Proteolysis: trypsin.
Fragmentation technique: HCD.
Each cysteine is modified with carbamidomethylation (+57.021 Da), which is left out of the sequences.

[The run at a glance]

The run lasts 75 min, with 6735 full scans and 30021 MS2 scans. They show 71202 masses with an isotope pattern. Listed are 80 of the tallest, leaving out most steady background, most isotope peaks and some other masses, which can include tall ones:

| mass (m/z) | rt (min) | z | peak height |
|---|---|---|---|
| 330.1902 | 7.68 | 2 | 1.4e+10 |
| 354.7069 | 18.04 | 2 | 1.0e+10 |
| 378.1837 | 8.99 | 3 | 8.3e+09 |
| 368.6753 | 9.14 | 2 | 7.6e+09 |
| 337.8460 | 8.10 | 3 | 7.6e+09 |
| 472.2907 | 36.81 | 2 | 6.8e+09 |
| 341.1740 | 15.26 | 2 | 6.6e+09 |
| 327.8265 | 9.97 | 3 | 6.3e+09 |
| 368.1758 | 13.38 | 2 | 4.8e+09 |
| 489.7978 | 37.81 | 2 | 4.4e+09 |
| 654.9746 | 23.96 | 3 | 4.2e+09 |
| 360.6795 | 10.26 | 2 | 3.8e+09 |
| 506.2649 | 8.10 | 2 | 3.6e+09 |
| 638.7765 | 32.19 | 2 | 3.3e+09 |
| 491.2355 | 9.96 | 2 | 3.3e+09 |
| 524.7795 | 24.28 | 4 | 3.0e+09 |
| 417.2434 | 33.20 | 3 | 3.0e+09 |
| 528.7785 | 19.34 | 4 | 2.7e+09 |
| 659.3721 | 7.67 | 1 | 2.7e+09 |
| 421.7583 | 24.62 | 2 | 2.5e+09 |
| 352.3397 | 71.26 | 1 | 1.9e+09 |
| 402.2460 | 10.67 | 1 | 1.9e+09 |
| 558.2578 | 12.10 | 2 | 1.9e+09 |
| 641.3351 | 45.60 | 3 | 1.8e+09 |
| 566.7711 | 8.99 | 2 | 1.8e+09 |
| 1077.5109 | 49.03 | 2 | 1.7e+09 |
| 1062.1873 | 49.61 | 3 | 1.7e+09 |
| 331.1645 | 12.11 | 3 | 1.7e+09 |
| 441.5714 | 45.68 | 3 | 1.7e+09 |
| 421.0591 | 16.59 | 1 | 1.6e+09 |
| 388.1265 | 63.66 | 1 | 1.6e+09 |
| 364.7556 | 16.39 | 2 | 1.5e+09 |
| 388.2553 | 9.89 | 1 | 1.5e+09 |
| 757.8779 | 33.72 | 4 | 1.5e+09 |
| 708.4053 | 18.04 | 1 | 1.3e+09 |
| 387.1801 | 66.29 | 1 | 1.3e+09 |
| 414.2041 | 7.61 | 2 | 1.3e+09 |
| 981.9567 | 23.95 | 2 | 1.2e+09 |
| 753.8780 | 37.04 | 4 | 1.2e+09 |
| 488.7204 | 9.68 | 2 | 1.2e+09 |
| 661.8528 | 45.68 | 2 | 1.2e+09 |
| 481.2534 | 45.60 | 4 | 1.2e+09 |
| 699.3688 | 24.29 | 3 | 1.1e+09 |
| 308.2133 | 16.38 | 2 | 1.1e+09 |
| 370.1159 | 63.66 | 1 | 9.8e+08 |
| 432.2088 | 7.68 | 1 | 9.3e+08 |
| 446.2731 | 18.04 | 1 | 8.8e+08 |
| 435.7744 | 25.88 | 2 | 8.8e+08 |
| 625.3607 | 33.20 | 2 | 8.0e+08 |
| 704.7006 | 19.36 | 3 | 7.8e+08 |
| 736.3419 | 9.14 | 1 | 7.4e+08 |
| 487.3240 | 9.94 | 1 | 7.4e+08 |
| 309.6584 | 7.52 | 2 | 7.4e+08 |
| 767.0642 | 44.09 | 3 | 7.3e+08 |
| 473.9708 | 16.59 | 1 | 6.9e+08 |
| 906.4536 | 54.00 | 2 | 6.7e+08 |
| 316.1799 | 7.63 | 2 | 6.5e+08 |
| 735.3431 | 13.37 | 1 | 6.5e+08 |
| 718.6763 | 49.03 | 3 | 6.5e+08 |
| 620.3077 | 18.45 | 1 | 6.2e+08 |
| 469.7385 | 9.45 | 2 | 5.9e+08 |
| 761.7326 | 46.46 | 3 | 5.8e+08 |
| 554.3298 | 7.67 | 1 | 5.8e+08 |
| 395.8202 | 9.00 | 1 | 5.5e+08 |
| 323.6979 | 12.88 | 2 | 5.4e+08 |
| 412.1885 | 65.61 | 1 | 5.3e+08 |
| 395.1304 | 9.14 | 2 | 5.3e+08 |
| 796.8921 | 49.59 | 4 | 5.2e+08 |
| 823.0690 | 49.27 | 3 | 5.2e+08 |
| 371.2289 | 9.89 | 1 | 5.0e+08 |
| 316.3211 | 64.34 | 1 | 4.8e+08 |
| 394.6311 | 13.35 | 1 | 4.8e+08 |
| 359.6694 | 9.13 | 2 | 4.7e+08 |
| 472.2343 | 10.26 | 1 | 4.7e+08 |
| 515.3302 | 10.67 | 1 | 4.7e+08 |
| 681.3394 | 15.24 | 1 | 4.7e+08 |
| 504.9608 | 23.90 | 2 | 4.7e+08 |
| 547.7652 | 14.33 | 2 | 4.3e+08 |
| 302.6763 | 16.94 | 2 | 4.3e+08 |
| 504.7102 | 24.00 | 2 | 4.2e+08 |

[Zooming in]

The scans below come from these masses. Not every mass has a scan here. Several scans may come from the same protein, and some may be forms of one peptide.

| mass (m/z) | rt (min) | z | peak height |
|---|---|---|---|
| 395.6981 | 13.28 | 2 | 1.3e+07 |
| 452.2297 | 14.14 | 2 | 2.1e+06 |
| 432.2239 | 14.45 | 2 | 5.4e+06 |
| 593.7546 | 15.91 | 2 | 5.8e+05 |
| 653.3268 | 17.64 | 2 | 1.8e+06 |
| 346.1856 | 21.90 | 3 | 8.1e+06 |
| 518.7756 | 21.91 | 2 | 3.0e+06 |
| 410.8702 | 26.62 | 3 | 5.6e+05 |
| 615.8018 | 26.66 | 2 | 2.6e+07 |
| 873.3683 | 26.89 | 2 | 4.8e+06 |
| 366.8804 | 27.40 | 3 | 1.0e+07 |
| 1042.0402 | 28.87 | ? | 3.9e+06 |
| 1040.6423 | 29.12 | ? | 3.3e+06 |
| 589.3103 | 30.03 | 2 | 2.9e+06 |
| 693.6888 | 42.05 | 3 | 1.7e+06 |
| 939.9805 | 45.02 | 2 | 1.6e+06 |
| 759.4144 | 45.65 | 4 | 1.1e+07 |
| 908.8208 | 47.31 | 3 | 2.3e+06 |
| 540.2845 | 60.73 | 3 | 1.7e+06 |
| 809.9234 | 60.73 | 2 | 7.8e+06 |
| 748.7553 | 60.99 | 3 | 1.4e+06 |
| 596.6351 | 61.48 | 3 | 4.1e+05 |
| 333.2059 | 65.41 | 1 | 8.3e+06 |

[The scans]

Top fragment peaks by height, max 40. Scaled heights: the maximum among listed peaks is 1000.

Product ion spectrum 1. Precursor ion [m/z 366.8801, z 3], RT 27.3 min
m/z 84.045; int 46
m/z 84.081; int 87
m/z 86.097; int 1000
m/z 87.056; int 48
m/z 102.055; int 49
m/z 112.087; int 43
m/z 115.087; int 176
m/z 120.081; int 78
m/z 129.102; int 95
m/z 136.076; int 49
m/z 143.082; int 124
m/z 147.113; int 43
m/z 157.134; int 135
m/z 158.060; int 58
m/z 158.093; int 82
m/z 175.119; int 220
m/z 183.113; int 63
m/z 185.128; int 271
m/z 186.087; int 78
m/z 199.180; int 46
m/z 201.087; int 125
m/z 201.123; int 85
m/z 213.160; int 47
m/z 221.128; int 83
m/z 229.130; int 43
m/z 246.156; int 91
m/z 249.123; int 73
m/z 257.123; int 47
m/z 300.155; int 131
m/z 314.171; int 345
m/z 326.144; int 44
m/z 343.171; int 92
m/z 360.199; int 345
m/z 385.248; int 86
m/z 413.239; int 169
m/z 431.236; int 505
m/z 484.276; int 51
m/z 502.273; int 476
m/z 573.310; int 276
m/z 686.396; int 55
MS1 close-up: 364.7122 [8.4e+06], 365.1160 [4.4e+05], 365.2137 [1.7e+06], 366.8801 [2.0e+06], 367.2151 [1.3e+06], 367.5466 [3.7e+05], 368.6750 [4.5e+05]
Sequence: no reliable match

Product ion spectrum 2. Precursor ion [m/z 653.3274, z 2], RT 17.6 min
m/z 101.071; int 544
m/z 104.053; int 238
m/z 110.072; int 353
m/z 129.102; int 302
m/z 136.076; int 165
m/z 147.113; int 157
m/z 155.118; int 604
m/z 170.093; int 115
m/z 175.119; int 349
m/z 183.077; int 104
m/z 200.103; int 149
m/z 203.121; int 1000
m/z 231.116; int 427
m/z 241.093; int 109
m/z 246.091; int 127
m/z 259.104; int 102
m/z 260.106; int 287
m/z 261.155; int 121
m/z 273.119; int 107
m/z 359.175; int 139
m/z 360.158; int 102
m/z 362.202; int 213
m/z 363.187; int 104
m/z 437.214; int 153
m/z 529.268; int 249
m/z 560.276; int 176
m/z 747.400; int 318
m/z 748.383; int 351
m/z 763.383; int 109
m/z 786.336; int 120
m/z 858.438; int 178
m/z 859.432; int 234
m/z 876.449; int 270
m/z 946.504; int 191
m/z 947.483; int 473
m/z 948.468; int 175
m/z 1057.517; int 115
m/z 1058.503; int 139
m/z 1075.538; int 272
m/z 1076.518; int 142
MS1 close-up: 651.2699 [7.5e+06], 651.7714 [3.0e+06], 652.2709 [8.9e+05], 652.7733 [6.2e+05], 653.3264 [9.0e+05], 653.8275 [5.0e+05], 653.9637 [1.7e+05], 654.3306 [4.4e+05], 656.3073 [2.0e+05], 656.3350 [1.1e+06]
Sequence: VMQAQ[Deamidated]GSQLTNK
Certainty: 0.45
Lower-ranked matches: VMQAQGSQ[Deamidated]LTNK [0.45]; VMQAQGSQLTN[Deamidated]K [0.05]
Too few site-determining ions to place the modification firmly.
Fragment ions, assuming the first:
101.071: immonium Q
104.053: immonium M
129.102: y1-H2O
147.113: y1
200.103: QA internal
203.121: a2
231.116: b2
260.106: MQ internal
261.155: y2
273.119: GSQ internal
359.175: b3
362.202: y3
529.268: y10-H2O^2
747.400: y7
858.438: y8-H2O
876.449: y8
947.483: y9
1057.517: y10-H2O
1058.503: y10-NH3
1075.538: y10

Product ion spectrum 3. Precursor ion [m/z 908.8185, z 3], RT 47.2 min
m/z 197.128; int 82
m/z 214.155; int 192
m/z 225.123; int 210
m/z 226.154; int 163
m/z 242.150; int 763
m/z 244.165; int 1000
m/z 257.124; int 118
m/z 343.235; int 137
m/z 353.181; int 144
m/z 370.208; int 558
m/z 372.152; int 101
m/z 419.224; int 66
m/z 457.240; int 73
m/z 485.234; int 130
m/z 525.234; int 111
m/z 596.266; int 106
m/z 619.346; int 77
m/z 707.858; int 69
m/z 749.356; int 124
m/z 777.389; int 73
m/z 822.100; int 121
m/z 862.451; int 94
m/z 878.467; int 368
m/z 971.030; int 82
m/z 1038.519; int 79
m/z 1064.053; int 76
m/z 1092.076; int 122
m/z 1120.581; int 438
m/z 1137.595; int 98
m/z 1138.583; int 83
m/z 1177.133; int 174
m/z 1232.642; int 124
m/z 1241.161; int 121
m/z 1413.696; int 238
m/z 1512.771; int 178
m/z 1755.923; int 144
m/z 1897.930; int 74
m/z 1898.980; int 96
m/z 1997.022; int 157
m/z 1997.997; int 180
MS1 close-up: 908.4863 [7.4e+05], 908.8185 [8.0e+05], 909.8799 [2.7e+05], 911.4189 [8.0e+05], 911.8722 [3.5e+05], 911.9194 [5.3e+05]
Sequence: LQELGGGEAIPLEGREENIVFEVPK via the M+1 peak
Certainty: 0.90
Fragment ions:
197.128: VP internal
214.155: a2
225.123: b2-NH3
226.154: y2-H2O
242.150: b2
244.165: y2
343.235: y3
353.181: b3-H2O
619.346: y5
878.467: y15^2
1092.076: y20^2
1120.581: y21^2
1177.133: y22^2
1232.642: y23-H2O^2
1755.923: y15

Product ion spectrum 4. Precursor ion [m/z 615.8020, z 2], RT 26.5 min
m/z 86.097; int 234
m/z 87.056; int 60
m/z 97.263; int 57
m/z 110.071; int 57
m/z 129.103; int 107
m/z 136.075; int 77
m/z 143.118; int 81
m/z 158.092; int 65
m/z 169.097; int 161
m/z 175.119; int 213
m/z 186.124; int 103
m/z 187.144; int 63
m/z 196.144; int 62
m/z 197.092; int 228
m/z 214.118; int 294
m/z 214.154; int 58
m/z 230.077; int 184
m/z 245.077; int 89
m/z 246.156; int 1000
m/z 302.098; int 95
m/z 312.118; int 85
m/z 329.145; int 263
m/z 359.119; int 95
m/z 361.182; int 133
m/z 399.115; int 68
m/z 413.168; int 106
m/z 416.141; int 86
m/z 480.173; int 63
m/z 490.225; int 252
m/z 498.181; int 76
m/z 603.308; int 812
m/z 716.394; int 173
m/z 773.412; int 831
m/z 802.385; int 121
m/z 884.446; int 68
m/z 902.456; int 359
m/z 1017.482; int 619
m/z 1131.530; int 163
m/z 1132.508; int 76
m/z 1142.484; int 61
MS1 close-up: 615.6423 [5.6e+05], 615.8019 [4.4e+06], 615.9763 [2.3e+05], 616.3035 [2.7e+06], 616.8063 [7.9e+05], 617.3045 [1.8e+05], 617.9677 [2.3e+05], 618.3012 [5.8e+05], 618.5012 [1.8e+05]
Sequence: VNN[Deamidated]EGIIEDAR
Certainty: 0.99
Fragment ions:
86.097: immonium L/I
87.056: immonium N
158.092: y1-NH3
175.119: y1
186.124: a2
197.092: b2-NH3
214.118: b2
230.077: NN[Deamidated] internal
245.077: N[Deamidated]E internal
246.156: y2
302.098: N[Deamidated]EG internal
312.118: b3-NH3
329.145: b3
359.119: NN[Deamidated]E internal
361.182: y3
416.141: NN[Deamidated]EG internal
490.225: y4
498.181: b5-NH3
603.308: y5
716.394: y6
773.412: y7
884.446: y8-H2O
902.456: y8
1017.482: y9
1131.530: y10

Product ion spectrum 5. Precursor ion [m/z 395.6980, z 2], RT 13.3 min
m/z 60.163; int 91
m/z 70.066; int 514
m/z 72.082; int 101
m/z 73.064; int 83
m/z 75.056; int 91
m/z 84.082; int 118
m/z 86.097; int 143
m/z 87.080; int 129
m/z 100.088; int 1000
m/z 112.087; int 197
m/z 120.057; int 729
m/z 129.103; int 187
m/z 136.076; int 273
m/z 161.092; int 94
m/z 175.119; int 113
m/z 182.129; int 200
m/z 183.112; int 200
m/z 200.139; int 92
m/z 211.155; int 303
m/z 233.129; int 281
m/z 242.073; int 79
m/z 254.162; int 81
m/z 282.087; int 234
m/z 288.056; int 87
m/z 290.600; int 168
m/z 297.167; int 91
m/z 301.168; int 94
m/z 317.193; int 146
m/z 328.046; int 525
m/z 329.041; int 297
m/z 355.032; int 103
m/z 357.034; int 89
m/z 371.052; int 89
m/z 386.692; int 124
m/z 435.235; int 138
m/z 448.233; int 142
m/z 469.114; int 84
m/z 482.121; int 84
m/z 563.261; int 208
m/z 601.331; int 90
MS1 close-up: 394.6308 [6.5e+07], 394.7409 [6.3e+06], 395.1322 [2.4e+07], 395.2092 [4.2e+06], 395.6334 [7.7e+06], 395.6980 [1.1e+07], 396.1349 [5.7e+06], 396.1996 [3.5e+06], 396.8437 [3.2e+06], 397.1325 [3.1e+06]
Sequence: QVDMAAR
Certainty: 0.90
Fragment ions:
72.082: immonium V
112.087: immonium R-NH3
175.119: y1
200.139: a2
317.193: y3
386.692: p-H2O^2
448.233: y4
563.261: y5

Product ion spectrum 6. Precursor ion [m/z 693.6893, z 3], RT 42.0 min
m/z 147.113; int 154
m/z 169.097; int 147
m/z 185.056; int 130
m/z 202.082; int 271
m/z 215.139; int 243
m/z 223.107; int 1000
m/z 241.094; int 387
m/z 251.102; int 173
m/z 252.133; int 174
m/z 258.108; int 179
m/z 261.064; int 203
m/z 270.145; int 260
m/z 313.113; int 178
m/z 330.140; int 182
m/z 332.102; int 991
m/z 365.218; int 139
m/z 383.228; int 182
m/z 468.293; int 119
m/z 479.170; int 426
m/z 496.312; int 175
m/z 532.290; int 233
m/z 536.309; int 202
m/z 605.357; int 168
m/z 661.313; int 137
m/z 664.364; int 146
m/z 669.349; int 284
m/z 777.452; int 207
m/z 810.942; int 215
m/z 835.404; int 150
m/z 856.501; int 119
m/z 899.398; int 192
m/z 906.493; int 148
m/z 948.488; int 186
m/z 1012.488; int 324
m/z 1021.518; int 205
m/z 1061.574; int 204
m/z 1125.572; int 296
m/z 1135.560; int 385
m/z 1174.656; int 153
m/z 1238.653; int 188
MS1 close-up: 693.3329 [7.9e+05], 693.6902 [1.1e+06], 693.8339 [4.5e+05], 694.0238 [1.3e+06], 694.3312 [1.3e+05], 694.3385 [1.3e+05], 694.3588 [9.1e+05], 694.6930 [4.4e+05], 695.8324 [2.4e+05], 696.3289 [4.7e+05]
Sequence: SNQEPATILLIDDHPM[Oxidation]LR
Certainty: 0.99
Fragment ions:
185.056: b2-NH3
202.082: b2
252.133: PAT-H2O internal
270.145: PAT internal
313.113: b3-NH3
330.140: b3
383.228: PATI internal
468.293: y4-CH4SO
496.312: PATIL internal
532.290: y4
669.349: y5
810.942: y14^2
835.404: y7-CH4SO
899.398: y7
948.488: y8-CH4SO
1012.488: y8
1061.574: y9-CH4SO
1125.572: y9
1174.656: y10-CH4SO
1238.653: y10

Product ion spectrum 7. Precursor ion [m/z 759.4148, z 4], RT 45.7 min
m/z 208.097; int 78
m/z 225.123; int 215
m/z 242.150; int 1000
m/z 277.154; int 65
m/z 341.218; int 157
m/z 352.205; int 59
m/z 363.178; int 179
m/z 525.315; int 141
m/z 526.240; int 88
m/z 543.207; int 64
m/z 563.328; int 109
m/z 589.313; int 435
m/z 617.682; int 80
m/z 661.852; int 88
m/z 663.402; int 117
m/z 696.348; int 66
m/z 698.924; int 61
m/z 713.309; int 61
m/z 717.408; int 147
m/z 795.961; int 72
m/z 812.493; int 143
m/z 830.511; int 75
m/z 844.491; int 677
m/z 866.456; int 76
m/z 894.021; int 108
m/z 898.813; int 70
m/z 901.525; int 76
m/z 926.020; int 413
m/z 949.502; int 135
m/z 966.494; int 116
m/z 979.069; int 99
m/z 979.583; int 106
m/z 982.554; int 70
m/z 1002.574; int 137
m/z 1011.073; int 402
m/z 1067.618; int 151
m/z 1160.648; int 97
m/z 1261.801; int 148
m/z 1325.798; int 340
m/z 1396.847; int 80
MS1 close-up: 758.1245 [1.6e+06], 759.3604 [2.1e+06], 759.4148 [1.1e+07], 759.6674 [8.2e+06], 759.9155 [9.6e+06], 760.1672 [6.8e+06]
Sequence: IQVTGSEGELGIYPGHAPLLTAIKPGM[Oxidation]IR
Certainty: 0.98
Fragment ions:
225.123: b2-NH3
242.150: b2
277.154: IY internal
341.218: b3
363.178: PGHA internal
525.315: y5-CH4SO
563.328: y16^3
589.313: y5
617.682: y17^3
663.402: y12^2
698.924: y13^2
717.408: y6
795.961: y15^2
812.493: y16-CH4SO^2
844.491: y16^2
894.021: y17-CH4SO^2
898.813: y26^3
901.525: y8
926.020: y17^2
979.069: y19-CH4SO^2
982.554: y18^2
1002.574: y9
1011.073: y19^2
1067.618: y20^2
1160.648: y22^2
1261.801: y12-CH4SO
1325.798: y12
1396.847: y13

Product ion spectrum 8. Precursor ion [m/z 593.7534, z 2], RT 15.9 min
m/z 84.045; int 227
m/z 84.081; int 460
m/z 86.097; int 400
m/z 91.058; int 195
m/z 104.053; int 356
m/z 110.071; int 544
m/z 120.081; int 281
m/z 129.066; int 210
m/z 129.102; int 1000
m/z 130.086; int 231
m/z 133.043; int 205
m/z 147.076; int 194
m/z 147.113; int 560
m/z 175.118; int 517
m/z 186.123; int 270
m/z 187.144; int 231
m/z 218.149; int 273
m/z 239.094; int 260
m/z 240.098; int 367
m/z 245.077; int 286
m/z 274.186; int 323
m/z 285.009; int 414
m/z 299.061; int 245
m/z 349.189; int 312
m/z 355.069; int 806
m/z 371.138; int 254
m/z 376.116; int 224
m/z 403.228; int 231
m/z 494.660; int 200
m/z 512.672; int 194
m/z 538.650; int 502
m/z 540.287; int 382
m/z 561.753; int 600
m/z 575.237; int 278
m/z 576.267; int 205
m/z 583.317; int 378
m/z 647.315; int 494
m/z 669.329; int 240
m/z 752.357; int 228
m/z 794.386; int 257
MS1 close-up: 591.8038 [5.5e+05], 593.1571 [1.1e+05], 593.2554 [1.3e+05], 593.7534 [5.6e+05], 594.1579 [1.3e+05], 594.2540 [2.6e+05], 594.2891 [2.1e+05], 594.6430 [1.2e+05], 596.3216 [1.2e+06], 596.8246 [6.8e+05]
Sequence: [Gln->pyro-Glu]-QQMM[Oxidation]EHEVR
Certainty: 0.95
Fragment ions:
84.045: a1
104.053: immonium M
110.071: immonium H
175.118: y1
240.098: b2
274.186: y2
371.138: b3
403.228: y3
540.287: y4
561.753: p-CH4SO^2
669.329: y5

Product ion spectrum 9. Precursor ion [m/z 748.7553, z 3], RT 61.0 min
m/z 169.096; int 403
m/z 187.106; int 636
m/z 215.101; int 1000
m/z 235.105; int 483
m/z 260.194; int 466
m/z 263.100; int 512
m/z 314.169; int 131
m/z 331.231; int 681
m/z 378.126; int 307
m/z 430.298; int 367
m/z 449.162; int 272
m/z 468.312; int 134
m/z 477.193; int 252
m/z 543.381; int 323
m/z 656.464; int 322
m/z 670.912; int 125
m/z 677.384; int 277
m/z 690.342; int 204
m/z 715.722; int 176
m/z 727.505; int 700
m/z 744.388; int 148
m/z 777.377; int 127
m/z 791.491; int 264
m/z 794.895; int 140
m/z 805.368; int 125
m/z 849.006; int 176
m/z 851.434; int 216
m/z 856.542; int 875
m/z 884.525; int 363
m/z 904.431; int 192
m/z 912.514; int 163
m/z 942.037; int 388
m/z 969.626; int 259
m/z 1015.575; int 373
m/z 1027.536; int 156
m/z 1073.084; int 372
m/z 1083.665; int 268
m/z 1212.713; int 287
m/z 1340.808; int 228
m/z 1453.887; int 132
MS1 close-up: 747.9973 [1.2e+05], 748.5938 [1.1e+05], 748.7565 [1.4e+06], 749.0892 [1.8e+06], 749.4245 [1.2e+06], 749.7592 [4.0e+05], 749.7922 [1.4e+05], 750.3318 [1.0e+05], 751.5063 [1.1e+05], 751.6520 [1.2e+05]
Sequence: VDFDADKLKENLEALLVALK
Certainty: 0.99
Fragment ions:
187.106: a2
215.101: b2
235.105: DF-CO internal
260.194: y2
263.100: DF internal
314.169: LEA internal
331.231: y3
378.126: DFD internal
430.298: y4
449.162: DFDA internal
477.193: b4
543.381: y5
656.464: y6
677.384: y18^3
715.722: y19^3
727.505: y7
791.491: y14^2
794.895: b14^2
849.006: y15^2
851.434: b15^2
856.542: y8
884.525: y16^2
904.431: b8
942.037: y17^2
969.626: y9
1015.575: y18^2
1073.084: y19^2
1083.665: y10
1212.713: y11
1340.808: y12
1453.887: y13

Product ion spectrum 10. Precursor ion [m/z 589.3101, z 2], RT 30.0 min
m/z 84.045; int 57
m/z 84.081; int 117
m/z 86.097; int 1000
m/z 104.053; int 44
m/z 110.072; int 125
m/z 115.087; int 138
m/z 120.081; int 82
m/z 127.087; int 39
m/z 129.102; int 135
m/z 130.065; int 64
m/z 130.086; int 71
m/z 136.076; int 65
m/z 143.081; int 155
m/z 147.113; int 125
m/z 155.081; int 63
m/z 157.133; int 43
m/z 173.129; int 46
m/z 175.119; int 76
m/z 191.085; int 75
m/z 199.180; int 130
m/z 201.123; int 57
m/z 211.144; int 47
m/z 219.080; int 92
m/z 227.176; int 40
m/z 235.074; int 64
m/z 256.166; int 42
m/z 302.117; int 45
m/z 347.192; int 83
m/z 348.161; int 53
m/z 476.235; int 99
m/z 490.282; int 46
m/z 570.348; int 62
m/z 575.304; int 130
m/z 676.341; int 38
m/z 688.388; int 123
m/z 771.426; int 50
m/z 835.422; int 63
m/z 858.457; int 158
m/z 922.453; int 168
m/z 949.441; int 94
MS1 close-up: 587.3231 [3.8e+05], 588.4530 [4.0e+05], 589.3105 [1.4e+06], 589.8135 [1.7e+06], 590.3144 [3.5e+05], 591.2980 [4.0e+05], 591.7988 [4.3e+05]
Sequence: AALSM[Oxidation]IVQ[Deamidated]AEK
Certainty: 0.99
Fragment ions:
84.045: immonium E-H2O
84.081: immonium K-NH3
86.097: immonium L/I
104.053: immonium M
115.087: a2
129.102: y1-H2O
130.086: y1-NH3
143.081: b2
147.113: y1
173.129: LS-CO internal
201.123: LS internal
235.074: SM[Oxidation] internal
256.166: b3
347.192: y3
348.161: LSM[Oxidation] internal
476.235: y4
575.304: y5
688.388: y6
771.426: y7-CH4SO
835.422: y7
858.457: y8-CH4SO
922.453: y8

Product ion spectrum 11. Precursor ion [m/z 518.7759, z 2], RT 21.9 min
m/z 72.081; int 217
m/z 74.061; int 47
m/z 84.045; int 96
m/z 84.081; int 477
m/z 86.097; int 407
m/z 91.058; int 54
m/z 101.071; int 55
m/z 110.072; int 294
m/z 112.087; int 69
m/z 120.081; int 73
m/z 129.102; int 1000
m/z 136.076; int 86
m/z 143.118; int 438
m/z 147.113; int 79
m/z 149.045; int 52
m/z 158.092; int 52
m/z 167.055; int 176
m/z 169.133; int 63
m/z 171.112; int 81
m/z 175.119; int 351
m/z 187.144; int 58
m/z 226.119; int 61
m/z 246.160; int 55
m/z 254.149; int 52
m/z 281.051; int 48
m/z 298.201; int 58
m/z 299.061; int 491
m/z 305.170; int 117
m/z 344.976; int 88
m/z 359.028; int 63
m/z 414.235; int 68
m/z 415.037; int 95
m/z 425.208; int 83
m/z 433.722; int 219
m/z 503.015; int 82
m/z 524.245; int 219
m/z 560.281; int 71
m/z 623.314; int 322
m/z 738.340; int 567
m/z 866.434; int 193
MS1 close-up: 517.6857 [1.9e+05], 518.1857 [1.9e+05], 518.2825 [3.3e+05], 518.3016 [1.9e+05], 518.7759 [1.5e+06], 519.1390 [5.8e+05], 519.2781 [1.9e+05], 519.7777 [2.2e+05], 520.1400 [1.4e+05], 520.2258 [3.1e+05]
Sequence: GIKDVSFDR
Certainty: 0.99
Fragment ions:
72.081: immonium V
84.081: immonium K-NH3
86.097: immonium L/I
112.087: immonium R-NH3
120.081: immonium F
143.118: a2
158.092: y1-NH3
171.112: b2
175.119: y1
414.235: b4
425.208: y7-NH3^2
433.722: y7^2
524.245: y4
623.314: y5
738.340: y6
866.434: y7

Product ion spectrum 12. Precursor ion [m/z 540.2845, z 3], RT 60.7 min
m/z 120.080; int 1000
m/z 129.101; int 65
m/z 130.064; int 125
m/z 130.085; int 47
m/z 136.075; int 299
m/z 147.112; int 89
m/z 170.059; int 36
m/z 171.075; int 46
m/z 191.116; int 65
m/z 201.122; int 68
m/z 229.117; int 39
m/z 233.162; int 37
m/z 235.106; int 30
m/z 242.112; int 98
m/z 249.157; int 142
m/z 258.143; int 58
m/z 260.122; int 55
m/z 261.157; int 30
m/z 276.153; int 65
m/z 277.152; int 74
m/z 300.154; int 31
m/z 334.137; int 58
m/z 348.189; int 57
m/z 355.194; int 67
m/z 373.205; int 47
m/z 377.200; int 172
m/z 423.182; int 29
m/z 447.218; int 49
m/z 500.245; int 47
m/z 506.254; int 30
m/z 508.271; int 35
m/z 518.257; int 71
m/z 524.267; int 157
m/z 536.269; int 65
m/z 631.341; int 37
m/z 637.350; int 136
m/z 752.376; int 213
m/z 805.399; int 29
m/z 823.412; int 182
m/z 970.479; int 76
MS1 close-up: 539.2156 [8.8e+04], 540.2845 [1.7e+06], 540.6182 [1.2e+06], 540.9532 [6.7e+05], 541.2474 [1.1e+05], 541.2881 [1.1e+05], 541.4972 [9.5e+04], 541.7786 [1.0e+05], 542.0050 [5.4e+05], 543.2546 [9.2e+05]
Sequence: YLSTALFADLFTEK
Certainty: 0.99
Fragment ions:
120.080: immonium F
129.101: y1-H2O
130.085: y1-NH3
136.075: immonium Y
147.112: y1
201.122: LS internal
229.117: DL internal
233.162: LF-CO internal
242.112: STA-H2O internal
249.157: a2
258.143: y2-H2O
260.122: STA internal
261.157: LF internal
276.153: y2
277.152: b2
300.154: ADL internal
334.137: FAD internal
373.205: LSTA internal
377.200: y3
447.218: b4-H2O
506.254: y4-H2O
508.271: a5
518.257: b5-H2O
524.267: y4
536.269: b5
631.341: b6-H2O
637.350: y5
752.376: y6
805.399: y7-H2O
823.412: y7
970.479: y8

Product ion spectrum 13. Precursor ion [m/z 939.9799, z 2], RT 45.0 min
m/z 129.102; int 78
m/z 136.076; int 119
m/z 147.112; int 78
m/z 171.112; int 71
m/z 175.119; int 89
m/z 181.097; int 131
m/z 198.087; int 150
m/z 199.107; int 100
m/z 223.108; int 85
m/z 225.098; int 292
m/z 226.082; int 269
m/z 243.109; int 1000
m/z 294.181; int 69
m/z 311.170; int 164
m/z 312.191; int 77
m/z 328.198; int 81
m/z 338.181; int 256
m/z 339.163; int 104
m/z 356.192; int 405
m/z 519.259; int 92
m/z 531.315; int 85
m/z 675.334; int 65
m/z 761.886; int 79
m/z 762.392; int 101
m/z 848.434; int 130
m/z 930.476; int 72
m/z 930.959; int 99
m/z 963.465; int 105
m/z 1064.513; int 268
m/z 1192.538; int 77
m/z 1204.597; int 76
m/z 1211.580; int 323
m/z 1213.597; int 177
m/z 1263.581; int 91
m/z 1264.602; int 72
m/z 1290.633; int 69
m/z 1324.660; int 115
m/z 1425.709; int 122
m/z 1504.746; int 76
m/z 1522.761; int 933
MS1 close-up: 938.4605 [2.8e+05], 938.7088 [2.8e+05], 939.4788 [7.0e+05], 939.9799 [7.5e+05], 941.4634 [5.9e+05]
Sequence: QDIPTLFTDSTEAEAIK
Certainty: 0.90
Fragment ions:
129.102: y1-H2O
147.112: y1
171.112: PT-CO internal
181.097: PT-H2O internal
199.107: PT internal
226.082: b2-H2O
294.181: IPT-H2O internal
312.191: IPT internal
339.163: b3-H2O
531.315: y5
675.334: PTLFTD internal
761.886: y14^2
762.392: y14^2 M+1
848.434: y8
930.959: p-H2O^2
963.465: y9
1064.513: y10
1211.580: y11
1324.660: y12
1425.709: y13
1504.746: y14-H2O
1522.761: y14

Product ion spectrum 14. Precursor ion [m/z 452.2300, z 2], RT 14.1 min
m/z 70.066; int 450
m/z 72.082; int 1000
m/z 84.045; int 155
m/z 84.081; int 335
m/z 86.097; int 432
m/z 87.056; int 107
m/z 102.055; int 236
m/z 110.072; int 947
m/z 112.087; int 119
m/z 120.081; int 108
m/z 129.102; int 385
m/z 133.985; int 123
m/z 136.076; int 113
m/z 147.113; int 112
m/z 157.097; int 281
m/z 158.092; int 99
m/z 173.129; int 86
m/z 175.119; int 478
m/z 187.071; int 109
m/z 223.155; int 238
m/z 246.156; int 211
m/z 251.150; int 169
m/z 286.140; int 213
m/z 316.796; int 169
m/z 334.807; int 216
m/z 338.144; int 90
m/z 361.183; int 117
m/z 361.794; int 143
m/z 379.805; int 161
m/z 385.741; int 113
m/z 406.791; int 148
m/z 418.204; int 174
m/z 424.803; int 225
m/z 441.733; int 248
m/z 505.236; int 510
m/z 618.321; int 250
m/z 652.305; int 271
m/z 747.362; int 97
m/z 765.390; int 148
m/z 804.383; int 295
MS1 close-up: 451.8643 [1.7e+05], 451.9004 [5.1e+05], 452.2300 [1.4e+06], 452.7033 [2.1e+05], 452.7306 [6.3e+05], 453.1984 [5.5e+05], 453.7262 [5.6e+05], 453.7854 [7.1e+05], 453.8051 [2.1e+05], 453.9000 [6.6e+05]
Sequence: VGELSGGER
Certainty: 0.99
Fragment ions:
72.082: immonium V
84.045: immonium E-H2O
86.097: immonium L/I
102.055: immonium E
112.087: immonium R-NH3
129.102: a2
157.097: b2
158.092: y1-NH3
175.119: y1
187.071: GE internal
286.140: b3
361.183: y3
418.204: y4
505.236: y5
618.321: y6
747.362: y7
804.383: y8

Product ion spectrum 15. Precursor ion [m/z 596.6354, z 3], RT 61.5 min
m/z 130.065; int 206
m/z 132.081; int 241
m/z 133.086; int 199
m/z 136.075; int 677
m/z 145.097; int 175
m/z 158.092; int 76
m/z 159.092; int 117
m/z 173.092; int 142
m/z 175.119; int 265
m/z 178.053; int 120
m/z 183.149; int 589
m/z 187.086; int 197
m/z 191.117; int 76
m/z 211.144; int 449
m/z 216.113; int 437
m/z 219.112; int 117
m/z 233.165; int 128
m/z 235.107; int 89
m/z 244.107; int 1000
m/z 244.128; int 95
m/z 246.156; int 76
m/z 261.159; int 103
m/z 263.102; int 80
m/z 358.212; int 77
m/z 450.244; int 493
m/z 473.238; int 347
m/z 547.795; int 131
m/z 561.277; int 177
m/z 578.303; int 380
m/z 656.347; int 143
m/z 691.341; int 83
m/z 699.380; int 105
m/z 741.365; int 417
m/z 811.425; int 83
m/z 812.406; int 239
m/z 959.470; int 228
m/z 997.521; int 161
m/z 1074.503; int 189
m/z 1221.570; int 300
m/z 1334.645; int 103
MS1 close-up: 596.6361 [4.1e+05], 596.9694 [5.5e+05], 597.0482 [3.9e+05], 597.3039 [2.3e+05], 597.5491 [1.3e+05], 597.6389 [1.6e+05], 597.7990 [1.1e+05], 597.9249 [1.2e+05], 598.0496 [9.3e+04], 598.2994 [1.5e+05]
Sequence: GWLPLFDFAYQGFAR
Certainty: 0.99
Fragment ions:
136.075: immonium Y
158.092: y1-NH3
159.092: immonium W
175.119: y1
183.149: LP-CO internal
191.117: FA-CO internal
211.144: LP internal
216.113: a2
219.112: FA internal
233.165: LF-CO internal
235.107: AY internal
244.107: b2
246.156: y2
261.159: LF internal
263.102: FD internal
358.212: PLF internal
450.244: y4
473.238: PLFD internal
561.277: y5-NH3
578.303: y5
691.341: PLFDFA internal
741.365: y6
812.406: y7
959.470: y8
1074.503: y9
1221.570: y10
1334.645: y11

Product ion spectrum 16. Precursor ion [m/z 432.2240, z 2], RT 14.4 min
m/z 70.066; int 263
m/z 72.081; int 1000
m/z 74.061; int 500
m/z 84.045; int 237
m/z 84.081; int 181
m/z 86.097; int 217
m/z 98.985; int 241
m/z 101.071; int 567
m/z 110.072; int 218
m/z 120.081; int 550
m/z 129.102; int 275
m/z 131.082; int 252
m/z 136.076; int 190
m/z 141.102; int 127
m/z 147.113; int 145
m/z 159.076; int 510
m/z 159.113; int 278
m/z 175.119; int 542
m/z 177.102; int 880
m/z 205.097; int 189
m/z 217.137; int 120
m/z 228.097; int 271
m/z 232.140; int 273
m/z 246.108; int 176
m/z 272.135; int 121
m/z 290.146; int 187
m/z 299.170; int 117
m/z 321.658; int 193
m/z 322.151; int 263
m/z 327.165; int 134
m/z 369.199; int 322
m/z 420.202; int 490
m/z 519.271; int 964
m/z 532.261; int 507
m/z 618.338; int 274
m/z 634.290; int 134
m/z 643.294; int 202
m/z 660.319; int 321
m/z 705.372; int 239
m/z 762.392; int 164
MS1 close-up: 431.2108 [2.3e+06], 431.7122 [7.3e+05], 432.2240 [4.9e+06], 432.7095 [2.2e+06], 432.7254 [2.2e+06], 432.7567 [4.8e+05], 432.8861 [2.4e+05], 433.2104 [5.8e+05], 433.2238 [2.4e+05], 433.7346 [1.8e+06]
Sequence: TGSVVMNR
Certainty: 0.99
Fragment ions:
72.081: immonium V
74.061: a1
131.082: a2
159.076: b2
175.119: y1
228.097: b3-H2O
246.108: b3
272.135: y2-NH3
327.165: b4-H2O
420.202: y3
519.271: y4
618.338: y5
705.372: y6
762.392: y7

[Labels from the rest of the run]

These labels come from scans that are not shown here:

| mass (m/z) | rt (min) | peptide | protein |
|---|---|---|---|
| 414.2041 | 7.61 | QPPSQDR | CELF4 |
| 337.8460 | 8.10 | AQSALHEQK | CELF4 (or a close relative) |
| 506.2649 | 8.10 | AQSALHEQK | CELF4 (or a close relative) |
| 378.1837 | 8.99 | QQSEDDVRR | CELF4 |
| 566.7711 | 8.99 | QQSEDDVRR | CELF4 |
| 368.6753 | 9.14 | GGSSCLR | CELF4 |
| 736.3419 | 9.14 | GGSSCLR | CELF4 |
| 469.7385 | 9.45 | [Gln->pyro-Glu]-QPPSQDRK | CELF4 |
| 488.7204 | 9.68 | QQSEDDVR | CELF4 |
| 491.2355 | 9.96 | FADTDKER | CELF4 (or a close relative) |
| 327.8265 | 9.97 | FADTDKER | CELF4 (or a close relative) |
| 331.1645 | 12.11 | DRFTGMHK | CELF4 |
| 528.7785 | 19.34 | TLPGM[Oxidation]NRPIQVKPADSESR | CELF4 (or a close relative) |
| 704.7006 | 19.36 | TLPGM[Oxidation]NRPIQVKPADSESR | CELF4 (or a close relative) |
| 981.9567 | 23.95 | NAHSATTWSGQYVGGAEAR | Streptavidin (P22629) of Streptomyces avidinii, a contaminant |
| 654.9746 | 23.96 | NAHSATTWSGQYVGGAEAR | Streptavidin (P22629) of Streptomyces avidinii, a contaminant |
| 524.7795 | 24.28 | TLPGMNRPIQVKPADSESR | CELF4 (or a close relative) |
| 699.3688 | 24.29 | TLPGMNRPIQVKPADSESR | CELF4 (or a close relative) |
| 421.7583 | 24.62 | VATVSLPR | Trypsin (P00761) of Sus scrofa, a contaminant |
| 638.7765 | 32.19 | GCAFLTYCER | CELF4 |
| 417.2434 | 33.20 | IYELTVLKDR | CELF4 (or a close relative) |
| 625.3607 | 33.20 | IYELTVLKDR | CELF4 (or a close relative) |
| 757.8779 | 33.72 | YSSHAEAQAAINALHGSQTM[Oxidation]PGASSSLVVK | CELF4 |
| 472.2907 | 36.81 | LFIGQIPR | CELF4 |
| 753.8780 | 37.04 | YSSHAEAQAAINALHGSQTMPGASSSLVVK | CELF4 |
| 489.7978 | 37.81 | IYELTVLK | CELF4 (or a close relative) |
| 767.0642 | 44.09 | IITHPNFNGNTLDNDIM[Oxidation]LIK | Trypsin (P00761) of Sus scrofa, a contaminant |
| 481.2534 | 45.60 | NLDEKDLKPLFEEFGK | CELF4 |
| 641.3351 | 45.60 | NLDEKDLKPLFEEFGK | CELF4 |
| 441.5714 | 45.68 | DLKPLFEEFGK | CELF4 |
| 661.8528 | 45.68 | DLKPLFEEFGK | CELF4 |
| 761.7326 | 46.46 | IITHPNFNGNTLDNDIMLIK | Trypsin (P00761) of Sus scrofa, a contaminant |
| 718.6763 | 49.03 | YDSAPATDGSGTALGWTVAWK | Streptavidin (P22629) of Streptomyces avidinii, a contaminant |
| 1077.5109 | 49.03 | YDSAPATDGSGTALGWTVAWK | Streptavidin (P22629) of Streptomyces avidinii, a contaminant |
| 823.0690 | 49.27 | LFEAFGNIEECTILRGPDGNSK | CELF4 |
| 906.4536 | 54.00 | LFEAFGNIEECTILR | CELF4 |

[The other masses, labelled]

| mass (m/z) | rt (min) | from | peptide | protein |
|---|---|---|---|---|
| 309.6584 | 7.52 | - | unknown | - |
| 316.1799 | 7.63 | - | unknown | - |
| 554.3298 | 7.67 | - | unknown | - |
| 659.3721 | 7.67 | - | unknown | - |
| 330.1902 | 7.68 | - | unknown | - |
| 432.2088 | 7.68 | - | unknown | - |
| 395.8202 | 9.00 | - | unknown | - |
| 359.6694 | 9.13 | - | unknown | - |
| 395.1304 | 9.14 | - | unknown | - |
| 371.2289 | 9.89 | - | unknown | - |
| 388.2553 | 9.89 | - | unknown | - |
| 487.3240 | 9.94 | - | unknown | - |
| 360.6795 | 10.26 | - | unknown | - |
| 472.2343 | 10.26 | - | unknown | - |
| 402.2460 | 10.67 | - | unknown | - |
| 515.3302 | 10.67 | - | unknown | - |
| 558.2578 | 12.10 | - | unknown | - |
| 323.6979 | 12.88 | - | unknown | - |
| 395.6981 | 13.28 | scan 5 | QVDMAAR | - |
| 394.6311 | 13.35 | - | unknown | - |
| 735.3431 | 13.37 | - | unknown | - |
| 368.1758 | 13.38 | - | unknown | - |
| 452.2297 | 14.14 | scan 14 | VGELSGGER | - |
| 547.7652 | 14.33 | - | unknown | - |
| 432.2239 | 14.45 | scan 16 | TGSVVMNR | - |
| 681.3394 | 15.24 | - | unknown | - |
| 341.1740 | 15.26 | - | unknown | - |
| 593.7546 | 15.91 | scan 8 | [Gln->pyro-Glu]-QQMM[Oxidation]EHEVR | - |
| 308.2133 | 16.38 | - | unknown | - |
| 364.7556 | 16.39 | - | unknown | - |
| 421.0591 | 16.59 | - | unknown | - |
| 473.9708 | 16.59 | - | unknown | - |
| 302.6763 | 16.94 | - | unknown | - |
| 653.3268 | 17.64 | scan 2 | VMQAQ[Deamidated]GSQLTNK (site uncertain) | - |
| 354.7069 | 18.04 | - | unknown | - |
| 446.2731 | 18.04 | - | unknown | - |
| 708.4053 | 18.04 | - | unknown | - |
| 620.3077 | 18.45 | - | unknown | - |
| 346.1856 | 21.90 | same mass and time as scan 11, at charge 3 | GIKDVSFDR | - |
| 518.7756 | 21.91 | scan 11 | GIKDVSFDR | - |
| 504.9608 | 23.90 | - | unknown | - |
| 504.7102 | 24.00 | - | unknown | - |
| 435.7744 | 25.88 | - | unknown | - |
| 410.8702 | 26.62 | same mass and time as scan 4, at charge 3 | VNN[Deamidated]EGIIEDAR | - |
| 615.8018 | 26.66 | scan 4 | VNN[Deamidated]EGIIEDAR | - |
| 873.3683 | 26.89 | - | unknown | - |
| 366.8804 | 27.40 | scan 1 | unknown | - |
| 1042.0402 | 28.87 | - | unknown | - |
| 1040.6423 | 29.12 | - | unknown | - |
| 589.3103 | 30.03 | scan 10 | AALSM[Oxidation]IVQ[Deamidated]AEK | - |
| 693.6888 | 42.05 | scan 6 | SNQEPATILLIDDHPM[Oxidation]LR | - |
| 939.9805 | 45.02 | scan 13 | QDIPTLFTDSTEAEAIK | - |
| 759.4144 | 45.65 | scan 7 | IQVTGSEGELGIYPGHAPLLTAIKPGM[Oxidation]IR | - |
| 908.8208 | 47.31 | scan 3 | LQELGGGEAIPLEGREENIVFEVPK via the M+1 peak | - |
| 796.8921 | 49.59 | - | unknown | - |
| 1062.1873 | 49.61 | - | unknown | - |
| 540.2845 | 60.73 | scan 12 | YLSTALFADLFTEK | - |
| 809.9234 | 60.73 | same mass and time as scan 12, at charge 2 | YLSTALFADLFTEK | - |
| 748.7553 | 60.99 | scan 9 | VDFDADKLKENLEALLVALK | - |
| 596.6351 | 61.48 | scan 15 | GWLPLFDFAYQGFAR | - |
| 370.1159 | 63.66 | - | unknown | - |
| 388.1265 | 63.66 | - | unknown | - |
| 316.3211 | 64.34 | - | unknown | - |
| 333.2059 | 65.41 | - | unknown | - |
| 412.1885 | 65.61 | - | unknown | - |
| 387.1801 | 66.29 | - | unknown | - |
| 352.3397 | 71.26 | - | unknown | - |